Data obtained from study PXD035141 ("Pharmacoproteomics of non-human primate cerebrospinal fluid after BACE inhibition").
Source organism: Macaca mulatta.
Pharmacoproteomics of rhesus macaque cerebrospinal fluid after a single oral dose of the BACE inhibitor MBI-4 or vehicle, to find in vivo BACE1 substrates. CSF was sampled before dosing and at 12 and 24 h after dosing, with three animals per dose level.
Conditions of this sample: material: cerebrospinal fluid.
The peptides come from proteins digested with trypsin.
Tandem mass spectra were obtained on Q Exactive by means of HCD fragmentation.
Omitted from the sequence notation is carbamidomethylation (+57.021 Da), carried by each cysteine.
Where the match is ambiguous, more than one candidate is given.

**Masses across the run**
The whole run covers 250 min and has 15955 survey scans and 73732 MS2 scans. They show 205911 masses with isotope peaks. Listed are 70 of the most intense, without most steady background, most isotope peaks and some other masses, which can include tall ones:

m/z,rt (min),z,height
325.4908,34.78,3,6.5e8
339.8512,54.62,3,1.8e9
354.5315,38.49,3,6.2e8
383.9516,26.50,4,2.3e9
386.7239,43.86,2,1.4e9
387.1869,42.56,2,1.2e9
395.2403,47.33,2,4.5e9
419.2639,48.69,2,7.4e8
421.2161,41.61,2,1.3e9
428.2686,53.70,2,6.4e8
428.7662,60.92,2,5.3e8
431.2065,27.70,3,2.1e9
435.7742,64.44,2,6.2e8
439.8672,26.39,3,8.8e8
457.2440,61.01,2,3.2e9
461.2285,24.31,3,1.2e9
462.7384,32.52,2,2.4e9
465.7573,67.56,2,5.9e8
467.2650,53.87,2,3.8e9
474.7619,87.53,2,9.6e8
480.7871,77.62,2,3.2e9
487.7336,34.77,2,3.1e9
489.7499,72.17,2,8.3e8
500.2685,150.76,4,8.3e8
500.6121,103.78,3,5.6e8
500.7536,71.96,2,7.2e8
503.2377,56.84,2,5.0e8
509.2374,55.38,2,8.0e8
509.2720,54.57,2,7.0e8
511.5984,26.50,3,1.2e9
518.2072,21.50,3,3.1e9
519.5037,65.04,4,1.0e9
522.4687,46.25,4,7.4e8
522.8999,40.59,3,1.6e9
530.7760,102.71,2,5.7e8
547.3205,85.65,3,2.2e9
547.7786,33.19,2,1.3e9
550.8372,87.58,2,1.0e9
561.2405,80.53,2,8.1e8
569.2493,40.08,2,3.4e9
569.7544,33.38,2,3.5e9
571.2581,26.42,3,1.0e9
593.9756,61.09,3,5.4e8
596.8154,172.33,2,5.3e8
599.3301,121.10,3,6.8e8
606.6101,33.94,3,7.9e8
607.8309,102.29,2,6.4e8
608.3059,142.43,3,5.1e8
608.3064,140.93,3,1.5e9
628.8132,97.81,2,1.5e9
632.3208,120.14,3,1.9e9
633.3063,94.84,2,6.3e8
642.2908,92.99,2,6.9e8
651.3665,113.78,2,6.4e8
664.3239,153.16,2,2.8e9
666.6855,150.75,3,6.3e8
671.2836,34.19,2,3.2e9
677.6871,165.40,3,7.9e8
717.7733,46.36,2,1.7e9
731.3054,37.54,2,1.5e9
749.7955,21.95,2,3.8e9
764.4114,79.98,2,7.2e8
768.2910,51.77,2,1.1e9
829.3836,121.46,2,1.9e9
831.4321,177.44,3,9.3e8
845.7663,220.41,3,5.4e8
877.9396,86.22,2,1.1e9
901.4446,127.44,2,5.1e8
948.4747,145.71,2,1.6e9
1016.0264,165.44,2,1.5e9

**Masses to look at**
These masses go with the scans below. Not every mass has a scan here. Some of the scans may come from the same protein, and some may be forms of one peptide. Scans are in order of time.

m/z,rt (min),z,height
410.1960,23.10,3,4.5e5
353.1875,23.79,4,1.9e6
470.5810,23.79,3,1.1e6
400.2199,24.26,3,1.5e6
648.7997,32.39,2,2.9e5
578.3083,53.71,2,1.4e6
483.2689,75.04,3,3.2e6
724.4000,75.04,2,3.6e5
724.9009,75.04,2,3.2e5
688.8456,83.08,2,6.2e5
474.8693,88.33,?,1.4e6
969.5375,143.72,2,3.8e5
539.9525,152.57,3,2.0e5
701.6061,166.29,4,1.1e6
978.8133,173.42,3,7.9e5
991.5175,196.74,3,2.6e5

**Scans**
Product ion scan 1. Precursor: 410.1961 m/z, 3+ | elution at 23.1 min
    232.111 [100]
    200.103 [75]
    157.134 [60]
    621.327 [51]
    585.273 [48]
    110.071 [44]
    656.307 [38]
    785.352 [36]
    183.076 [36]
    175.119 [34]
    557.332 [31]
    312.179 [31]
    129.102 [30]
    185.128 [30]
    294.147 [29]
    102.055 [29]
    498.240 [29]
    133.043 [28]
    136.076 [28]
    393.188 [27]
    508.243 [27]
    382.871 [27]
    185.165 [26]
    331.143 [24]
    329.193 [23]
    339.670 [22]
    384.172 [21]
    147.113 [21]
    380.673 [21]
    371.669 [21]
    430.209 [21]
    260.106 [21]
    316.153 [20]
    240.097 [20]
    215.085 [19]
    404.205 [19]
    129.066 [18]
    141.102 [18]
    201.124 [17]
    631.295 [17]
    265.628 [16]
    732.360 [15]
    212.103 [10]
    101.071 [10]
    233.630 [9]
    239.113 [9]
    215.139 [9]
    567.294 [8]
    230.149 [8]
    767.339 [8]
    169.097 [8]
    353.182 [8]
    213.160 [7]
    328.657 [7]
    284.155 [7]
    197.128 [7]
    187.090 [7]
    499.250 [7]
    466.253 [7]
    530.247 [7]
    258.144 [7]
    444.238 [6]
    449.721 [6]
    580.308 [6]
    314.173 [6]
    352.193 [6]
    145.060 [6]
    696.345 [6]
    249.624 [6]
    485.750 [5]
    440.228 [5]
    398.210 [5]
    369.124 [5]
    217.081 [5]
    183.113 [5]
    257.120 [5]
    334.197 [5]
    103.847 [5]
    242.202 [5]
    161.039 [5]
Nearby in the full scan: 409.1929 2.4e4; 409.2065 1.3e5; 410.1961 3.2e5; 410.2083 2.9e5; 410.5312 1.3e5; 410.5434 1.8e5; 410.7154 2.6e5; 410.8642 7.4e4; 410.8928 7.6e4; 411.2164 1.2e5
Ranking:
1. CVALEASGEHR: 0.99
From: Endosialin (CD248, F6XNG5)
Matched peaks: 102.055: immonium E | 110.071: immonium H | 133.043: a1 | 175.119: y1 | 232.111: a2 | 249.624: y4 2+ | 260.106: b2 | 312.179: y2 | 314.173: int. ALE | 328.657: y6 2+ | 331.143: b3 | 384.172: y7-H2O 2+ | 449.721: y8 2+ | 498.240: y4 | 585.273: y5 | 656.307: y6 | 767.339: y7-H2O | 785.352: y7

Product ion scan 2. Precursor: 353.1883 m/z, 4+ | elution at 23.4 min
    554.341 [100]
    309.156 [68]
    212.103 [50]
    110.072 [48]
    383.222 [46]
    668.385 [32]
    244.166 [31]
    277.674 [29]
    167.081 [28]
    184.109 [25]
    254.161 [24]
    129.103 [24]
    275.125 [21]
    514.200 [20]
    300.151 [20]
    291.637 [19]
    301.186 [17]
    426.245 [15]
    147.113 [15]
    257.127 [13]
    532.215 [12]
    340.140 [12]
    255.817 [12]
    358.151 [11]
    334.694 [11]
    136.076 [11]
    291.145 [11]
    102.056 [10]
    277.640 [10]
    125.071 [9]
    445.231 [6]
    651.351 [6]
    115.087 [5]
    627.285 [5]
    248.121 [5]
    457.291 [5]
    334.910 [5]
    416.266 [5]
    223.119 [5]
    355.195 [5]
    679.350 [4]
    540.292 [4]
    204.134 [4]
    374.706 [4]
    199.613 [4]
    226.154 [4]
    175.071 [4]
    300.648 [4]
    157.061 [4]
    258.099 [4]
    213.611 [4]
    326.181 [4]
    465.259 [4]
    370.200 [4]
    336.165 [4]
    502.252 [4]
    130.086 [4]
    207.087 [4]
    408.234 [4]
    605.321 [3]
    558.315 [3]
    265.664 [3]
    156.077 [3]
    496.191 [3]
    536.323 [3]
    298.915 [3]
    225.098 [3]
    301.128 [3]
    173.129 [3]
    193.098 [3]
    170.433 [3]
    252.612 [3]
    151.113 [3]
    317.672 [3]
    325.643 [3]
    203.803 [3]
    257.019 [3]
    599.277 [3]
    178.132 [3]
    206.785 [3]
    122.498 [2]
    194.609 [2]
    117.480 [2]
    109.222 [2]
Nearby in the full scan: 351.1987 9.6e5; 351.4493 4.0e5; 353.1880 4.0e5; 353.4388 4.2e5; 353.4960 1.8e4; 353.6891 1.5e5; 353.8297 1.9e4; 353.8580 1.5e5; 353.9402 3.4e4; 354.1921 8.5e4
Ranking:
1. GYHSSLPNPRPGK: 0.99
From: Semaphorin-7A (SEMA7A, H9G0X2)
Matched peaks: 110.072: immonium H | 129.103: y1-H2O | 130.086: y1-NH3 | 136.076: immonium Y | 147.113: y1 | 157.061: int. SS-H2O | 175.071: int. SS | 184.109: int. PN-CO | 193.098: a2 | 204.134: y2 | 207.087: int. HS-H2O | 212.103: int. PN | 225.098: int. HS | 254.161: int. PR | 255.817: y7 3+ | 277.674: y5 2+ | 301.128: int. YH | 301.186: y3 | 309.156: int. PNP | 326.181: y6-NH3 2+ | 334.694: y6 2+ | 340.140: b3-H2O | 358.151: b3 | 374.706: y7-NH3 2+ | 383.222: y7 2+ | 408.234: int. PRPG | 457.291: y4 | 465.259: int. PNPR | 514.200: b5-H2O | 532.215: b5 | 554.341: y5 | 627.285: b6-H2O | 651.351: y6-NH3 | 668.385: y6

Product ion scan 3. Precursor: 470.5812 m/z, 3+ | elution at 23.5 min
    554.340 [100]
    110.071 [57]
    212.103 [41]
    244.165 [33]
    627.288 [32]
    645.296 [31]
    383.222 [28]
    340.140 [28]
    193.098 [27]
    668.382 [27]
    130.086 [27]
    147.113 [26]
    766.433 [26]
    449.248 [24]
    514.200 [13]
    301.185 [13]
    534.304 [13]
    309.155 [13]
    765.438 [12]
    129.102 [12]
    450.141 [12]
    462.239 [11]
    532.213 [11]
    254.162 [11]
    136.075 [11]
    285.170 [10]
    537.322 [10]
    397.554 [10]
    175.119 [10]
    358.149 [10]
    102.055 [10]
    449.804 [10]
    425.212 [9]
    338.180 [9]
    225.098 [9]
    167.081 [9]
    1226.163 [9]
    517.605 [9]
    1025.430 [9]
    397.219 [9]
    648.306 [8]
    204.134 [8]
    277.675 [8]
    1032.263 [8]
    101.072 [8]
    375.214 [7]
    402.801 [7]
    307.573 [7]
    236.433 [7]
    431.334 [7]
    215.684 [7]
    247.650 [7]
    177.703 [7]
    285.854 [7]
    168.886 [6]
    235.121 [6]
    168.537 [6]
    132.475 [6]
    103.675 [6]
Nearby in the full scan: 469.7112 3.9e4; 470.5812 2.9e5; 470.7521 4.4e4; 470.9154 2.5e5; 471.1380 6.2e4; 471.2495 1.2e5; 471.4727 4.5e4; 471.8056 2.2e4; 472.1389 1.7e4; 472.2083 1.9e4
The same neutral mass as scan 2, at another charge and at about the same time. Recurring here: that scan's b5, y1, y2, y3, y5, y5 2+, y6 and y7 2+.
Ranking:
1. GYHSSLPNPRPGK: 0.99
From: Semaphorin-7A (SEMA7A, H9G0X2)
Matched peaks: 110.071: immonium H | 129.102: y1-H2O | 130.086: y1-NH3 | 136.075: immonium Y | 147.113: y1 | 193.098: a2 | 204.134: y2 | 212.103: int. PN | 225.098: int. HS | 254.162: int. PR | 277.675: y5 2+ | 301.185: y3 | 309.155: int. PNP | 340.140: b3-H2O | 358.149: b3 | 383.222: y7 2+ | 397.219: y11 3+ | 397.554: y11 3+ M+1 | 425.212: int. HSSL | 514.200: b5-H2O | 532.213: b5 | 554.340: y5 | 627.288: b6-H2O | 645.296: b6 | 668.382: y6 | 765.438: y7

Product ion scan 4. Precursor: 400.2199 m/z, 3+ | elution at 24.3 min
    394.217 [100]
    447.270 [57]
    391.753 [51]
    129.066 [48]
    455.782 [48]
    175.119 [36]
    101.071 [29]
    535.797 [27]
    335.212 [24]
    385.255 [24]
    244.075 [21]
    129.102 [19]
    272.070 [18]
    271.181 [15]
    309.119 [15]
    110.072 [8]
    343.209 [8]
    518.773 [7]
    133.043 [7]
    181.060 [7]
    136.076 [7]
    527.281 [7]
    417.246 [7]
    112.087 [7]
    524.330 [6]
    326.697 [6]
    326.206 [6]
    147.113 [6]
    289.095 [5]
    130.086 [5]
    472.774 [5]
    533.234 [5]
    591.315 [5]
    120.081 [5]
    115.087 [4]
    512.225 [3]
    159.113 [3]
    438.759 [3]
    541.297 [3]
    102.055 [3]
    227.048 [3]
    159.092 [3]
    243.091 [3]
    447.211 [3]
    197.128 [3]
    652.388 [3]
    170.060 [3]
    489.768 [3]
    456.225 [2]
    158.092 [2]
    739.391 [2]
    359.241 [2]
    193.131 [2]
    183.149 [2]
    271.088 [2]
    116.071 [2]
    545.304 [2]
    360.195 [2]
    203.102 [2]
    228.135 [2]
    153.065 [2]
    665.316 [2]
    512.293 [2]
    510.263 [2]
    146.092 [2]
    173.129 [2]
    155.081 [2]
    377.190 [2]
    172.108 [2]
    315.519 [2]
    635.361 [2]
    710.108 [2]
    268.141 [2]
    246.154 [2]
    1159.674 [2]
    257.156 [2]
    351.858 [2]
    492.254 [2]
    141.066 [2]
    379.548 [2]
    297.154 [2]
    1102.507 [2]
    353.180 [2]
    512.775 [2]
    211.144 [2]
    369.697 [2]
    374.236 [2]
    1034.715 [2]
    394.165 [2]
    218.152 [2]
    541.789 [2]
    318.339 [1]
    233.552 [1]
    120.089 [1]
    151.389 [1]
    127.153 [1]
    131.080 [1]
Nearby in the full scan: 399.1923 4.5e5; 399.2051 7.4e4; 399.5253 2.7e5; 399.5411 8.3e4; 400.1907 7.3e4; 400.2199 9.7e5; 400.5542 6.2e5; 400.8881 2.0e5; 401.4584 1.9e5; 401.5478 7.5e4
Ranking:
1. QCQLQRPLR: 0.99
From: Endosialin (CD248, F6XNG5)
Matched peaks: 101.071: a1 | 112.087: immonium R-NH3 | 133.043: immonium C(cam) | 158.092: y1-NH3 | 175.119: y1 | 183.149: int. PL-CO | 193.131: y3 2+ | 211.144: int. PL | 271.088: b2-H2O | 271.181: y4 2+ | 272.070: b2-NH3 | 289.095: b2 | 326.697: y5-NH3 2+ | 335.212: y5 2+ | 385.255: y3 | 391.753: y6 2+ | 394.217: p-H2O 3+ | 447.270: y7-NH3 2+ | 455.782: y7 2+ | 456.225: b7 2+ | 512.225: b4-H2O | 512.775: b8 2+ | 524.330: y4-NH3 | 527.281: y8-NH3 2+ | 535.797: y8 2+ | 652.388: y5-NH3

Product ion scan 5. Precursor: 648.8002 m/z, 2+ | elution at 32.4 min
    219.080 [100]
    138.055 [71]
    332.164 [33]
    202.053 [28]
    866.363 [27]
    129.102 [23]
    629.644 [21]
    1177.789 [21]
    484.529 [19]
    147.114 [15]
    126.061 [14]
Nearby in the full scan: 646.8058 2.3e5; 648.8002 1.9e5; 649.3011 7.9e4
Ranking:
1. AM[Oxidation]LVCSDAATNK: 0.90
From: Semaphorin-7A (SEMA7A, H9G0X2)
Matched peaks: 129.102: y1-H2O | 147.114: y1 | 219.080: b2 | 332.164: b3 | 866.363: y8

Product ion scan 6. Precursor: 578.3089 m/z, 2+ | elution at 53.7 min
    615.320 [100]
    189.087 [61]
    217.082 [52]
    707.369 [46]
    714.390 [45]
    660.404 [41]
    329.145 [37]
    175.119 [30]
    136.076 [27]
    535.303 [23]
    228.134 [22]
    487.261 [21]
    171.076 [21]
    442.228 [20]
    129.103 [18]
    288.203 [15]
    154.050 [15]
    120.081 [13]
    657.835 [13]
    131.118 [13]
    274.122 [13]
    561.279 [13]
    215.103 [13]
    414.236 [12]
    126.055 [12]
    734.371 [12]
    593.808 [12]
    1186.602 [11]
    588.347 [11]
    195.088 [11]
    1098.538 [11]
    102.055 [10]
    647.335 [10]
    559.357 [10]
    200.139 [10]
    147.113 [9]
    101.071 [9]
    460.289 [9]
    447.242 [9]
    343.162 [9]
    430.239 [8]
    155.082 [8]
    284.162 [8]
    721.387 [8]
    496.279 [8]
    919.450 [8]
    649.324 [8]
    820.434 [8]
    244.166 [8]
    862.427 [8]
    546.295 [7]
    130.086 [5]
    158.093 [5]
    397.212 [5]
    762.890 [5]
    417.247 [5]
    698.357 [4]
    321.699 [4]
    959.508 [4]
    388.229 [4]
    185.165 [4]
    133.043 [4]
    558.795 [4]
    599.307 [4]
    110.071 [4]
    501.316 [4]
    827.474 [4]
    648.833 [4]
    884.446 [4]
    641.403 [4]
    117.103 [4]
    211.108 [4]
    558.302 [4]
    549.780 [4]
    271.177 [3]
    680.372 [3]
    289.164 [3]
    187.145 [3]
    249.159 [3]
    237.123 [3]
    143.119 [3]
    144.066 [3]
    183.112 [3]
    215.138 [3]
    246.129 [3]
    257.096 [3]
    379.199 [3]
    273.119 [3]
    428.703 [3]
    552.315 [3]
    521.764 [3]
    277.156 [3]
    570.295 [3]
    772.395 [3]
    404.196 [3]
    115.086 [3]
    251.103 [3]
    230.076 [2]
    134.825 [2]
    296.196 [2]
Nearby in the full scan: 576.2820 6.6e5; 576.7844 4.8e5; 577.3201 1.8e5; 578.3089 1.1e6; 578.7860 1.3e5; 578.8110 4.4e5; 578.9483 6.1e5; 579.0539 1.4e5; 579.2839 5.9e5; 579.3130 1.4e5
Ranking:
1. VDNLVGAGPASR: 0.99
From: Endosialin (CD248, F6XNG5)
Matched peaks: 158.093: y1-NH3 | 175.119: y1 | 215.103: b2 | 228.134: int. VGA | 329.145: b3 | 343.162: int. DNL | 414.236: y9 2+ | 430.239: y4 | 442.228: b4 | 487.261: y5 | 558.302: y6 | 615.320: y7 | 714.390: y8 | 827.474: y9

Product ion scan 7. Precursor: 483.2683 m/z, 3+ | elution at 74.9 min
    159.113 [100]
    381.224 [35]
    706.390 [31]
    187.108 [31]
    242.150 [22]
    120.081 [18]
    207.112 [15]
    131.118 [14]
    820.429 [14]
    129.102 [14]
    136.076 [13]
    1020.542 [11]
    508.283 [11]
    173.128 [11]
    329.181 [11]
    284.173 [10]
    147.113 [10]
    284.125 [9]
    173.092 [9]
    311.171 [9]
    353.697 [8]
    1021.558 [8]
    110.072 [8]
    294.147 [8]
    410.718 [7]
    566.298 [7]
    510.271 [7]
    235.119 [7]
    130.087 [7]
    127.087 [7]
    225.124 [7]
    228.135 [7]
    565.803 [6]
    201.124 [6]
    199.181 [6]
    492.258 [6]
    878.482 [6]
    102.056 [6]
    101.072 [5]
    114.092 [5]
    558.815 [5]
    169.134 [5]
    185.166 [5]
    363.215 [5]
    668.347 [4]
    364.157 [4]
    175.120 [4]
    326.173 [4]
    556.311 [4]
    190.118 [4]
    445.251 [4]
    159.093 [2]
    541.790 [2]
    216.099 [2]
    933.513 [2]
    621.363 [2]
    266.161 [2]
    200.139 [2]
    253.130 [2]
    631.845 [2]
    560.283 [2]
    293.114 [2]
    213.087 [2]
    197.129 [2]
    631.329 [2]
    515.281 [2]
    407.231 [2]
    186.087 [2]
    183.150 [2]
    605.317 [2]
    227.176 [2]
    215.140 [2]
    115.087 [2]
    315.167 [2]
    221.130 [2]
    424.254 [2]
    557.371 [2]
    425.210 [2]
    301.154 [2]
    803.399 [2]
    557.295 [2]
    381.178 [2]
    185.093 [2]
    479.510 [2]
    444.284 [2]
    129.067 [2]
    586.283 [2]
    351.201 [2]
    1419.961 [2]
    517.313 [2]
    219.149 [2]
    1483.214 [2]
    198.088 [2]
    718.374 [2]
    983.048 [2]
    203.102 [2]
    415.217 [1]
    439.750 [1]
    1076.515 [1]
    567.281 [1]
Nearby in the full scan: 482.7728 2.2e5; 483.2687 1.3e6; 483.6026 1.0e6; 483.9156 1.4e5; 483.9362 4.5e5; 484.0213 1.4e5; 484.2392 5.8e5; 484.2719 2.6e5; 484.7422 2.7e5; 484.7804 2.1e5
Ranking:
1. SVLQSINPVEPHK: 0.99
From: Semaphorin-7A (SEMA7A, H9G0X2)
Matched peaks: 101.072: immonium Q | 102.056: immonium E | 110.072: immonium H | 129.102: y1-H2O | 130.087: y1-NH3 | 147.113: y1 | 159.113: a2 | 169.134: int. PV-CO | 173.128: int. SI-CO | 187.108: b2 | 197.129: int. PV | 198.088: int. QS-H2O | 200.139: int. IN-CO | 201.124: int. SI | 216.099: int. QS | 228.135: int. IN | 235.119: int. PH | 242.150: int. LQ | 266.161: y2-H2O | 284.173: y2 | 311.171: int. NPV | 315.167: int. SIN | 326.173: int. PVE | 329.181: int. LQS | 353.697: y6 2+ | 363.215: y3-H2O | 381.224: y3 | 410.718: y7 2+ | 424.254: int. INPV | 492.258: y4-H2O | 510.271: y4 | 515.281: b5 | 560.283: int. PVEPH | 565.803: y10-H2O 2+ | 566.298: y10-NH3 2+ | 706.390: y6 | 803.399: y7-NH3 | 820.429: y7 | 933.513: y8 | 1020.542: y9

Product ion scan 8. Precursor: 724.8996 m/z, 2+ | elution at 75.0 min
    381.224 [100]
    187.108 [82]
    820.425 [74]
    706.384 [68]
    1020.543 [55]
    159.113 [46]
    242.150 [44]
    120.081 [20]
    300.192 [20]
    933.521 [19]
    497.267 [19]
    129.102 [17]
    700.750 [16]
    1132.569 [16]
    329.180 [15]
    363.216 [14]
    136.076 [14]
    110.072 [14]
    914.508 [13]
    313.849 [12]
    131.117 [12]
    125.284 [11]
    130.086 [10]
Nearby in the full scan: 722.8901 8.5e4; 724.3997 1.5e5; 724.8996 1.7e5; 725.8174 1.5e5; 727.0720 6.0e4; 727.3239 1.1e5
Ranking:
1. SVLQSINPVEPHK picked at isotope +1: 0.99
From: Semaphorin-7A (SEMA7A, H9G0X2)
Matched peaks: 110.072: immonium H | 129.102: y1-H2O | 130.086: y1-NH3 | 159.113: a2 | 187.108: b2 | 242.150: int. LQ | 300.192: b3 | 329.180: int. LQS | 363.216: y3-H2O | 381.224: y3 | 497.267: b5-H2O | 706.384: y6 | 820.425: y7 | 933.521: y8 | 1020.543: y9

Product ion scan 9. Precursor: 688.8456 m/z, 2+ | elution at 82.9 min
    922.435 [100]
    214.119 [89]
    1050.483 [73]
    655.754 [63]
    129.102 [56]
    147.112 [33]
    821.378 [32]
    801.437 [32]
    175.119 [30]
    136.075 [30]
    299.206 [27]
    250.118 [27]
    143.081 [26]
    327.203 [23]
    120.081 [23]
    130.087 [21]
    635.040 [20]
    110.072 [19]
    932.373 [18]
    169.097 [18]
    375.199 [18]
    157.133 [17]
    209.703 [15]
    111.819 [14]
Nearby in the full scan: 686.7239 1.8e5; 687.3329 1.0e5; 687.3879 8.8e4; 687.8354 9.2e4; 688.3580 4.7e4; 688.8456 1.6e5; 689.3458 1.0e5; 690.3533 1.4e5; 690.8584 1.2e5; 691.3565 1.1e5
Ranking:
1. AAAIQTMSLDAER: 0.99
From: Semaphorin-7A (SEMA7A, H9G0X2)
Matched peaks: 143.081: b2 | 175.119: y1 | 214.119: b3 | 299.206: a4 | 327.203: b4 | 375.199: y3 | 821.378: y7 | 922.435: y8 | 1050.483: y9

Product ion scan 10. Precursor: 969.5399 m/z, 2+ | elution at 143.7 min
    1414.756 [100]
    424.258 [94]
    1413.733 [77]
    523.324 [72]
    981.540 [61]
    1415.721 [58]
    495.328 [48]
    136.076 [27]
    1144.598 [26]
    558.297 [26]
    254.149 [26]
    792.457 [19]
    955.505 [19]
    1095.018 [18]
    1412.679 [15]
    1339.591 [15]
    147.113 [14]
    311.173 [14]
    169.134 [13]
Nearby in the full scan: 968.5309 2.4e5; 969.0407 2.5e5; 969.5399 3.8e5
Ranking: no peptide assigned

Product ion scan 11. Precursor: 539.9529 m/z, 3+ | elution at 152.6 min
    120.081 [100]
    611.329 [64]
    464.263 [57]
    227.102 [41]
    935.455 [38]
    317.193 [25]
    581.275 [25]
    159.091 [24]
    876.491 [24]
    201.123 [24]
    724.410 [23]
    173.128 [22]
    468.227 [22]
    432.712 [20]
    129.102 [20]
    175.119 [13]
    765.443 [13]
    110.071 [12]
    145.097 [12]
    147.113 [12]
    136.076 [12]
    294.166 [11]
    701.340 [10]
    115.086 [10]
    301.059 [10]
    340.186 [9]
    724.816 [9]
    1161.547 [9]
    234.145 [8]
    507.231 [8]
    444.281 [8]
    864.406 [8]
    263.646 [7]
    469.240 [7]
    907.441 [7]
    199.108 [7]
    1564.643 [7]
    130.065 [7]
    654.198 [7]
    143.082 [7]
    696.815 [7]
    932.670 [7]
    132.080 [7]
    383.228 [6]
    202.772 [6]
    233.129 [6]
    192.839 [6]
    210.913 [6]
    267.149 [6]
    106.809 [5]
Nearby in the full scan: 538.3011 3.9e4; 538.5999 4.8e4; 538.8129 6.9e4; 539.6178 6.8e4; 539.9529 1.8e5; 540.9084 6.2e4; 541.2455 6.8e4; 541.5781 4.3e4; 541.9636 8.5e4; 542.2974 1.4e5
Ranking: unknown

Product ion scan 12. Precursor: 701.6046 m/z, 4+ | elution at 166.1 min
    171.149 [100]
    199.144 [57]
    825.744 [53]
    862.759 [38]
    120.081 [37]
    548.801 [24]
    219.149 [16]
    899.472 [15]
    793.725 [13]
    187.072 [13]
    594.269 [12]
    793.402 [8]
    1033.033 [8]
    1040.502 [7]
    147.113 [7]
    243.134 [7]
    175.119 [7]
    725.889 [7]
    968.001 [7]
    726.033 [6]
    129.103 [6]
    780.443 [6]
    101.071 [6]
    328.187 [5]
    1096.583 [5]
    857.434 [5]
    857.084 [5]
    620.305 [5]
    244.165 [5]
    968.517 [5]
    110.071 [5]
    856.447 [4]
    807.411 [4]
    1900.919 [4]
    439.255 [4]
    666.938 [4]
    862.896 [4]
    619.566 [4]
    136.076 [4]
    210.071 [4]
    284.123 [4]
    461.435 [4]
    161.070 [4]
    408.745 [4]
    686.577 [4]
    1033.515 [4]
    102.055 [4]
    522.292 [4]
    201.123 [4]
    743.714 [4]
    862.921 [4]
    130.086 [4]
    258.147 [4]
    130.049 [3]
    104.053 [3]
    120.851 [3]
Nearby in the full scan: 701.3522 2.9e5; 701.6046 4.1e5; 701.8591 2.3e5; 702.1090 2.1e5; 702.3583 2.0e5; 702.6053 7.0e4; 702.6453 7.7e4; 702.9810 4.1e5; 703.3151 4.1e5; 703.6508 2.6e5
Ranking:
1. VVEPGEQEHSFIFNIMEIQPFRR picked at isotope +1: 0.80
2. VVEPGEQ[Deamidated]EHSFIFNIMEIQPFRR: 0.10
The 1 Da shift has two readings: isotope or deamidation.
From: Semaphorin-7A (SEMA7A, H9G0X2)
Matched peaks (top candidate): 101.071: immonium Q | 102.055: immonium E | 104.053: immonium M | 110.071: immonium H | 120.081: immonium F | 171.149: a2 | 175.119: y1 | 187.072: int. GE | 199.144: b2 | 243.134: int. EI | 284.123: int. EPG | 328.187: b3 | 408.745: y6 2+ | 725.889: y11 2+ | 793.402: y19 3+ | 825.744: y20 3+ | 899.472: y14 2+ | 968.001: y15 2+

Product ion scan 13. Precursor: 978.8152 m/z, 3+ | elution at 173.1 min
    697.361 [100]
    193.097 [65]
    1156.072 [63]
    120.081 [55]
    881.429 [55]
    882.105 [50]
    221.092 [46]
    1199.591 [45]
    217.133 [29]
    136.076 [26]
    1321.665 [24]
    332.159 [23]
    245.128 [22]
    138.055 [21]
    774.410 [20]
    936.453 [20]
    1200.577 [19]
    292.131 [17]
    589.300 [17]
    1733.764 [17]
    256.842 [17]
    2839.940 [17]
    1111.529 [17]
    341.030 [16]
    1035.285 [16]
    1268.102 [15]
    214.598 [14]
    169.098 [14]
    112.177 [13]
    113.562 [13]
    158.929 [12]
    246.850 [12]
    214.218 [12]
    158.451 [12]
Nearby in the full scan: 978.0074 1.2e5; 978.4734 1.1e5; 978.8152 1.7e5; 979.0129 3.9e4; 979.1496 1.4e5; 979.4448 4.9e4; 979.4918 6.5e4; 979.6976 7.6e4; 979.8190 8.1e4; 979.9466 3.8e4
Ranking:
1. GYAPFSPDENSLVLFEGDEVYSTIRK picked at isotope +1: 0.60
From: Semaphorin-7A (SEMA7A, H9G0X2), if the peptide is right
Matched peaks: 120.081: immonium F | 136.076: immonium Y | 193.097: a2 | 221.092: b2 | 292.131: b3 | 332.159: int. YAP | 1156.072: y20 2+ | 1199.591: y21 2+ | 1321.665: y23 2+

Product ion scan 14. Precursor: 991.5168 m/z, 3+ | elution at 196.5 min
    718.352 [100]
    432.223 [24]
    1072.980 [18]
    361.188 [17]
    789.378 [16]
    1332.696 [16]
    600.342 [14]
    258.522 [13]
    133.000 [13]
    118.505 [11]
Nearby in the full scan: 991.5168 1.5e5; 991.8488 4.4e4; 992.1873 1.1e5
Ranking:
1. VQM[Oxidation]TLERERRLLLQQSQEQWQEK: 0.60
From: Coiled-coil domain containing 185 (CCDC185, F7DX59), if the peptide is right
Matched peaks: 718.352: b6

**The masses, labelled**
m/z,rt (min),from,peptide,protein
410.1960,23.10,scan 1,CVALEASGEHR,CD248
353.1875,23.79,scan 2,GYHSSLPNPRPGK,SEMA7A
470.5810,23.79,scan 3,GYHSSLPNPRPGK,SEMA7A
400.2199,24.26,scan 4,QCQLQRPLR,CD248
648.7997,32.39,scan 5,AM[Oxidation]LVCSDAATNK,SEMA7A
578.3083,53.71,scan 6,VDNLVGAGPASR,CD248
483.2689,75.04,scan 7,SVLQSINPVEPHK,SEMA7A
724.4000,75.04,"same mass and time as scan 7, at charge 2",SVLQSINPVEPHK,SEMA7A
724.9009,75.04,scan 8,SVLQSINPVEPHK picked at isotope +1,SEMA7A
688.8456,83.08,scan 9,AAAIQTMSLDAER,SEMA7A
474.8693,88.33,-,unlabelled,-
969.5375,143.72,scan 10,unlabelled,-
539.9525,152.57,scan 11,unlabelled,-
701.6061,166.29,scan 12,VVEPGEQEHSFIFNIMEIQPFRR picked at isotope +1 (uncertain),SEMA7A
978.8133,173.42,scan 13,GYAPFSPDENSLVLFEGDEVYSTIRK picked at isotope +1 (uncertain),"SEMA7A, if the peptide is right"
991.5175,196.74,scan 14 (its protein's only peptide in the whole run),VQM[Oxidation]TLERERRLLLQQSQEQWQEK (uncertain),"CCDC185, if the peptide is right (rests on one peptide)"

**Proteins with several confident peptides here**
- Scans 1, 4 and 6: 3 peptides of Endosialin (CD248, F6XNG5). These scans cover residues 70-81, 93-101 and 131-141 of its 757 residues.
- Scans 2, 3, 5, 7, 8, 9 and 12: 5 peptides of Semaphorin-7A (SEMA7A, H9G0X2). These scans cover residues 285-296, 351-363, 437-472 and 525-537 of its 664 residues. Scan 13 may belong here too.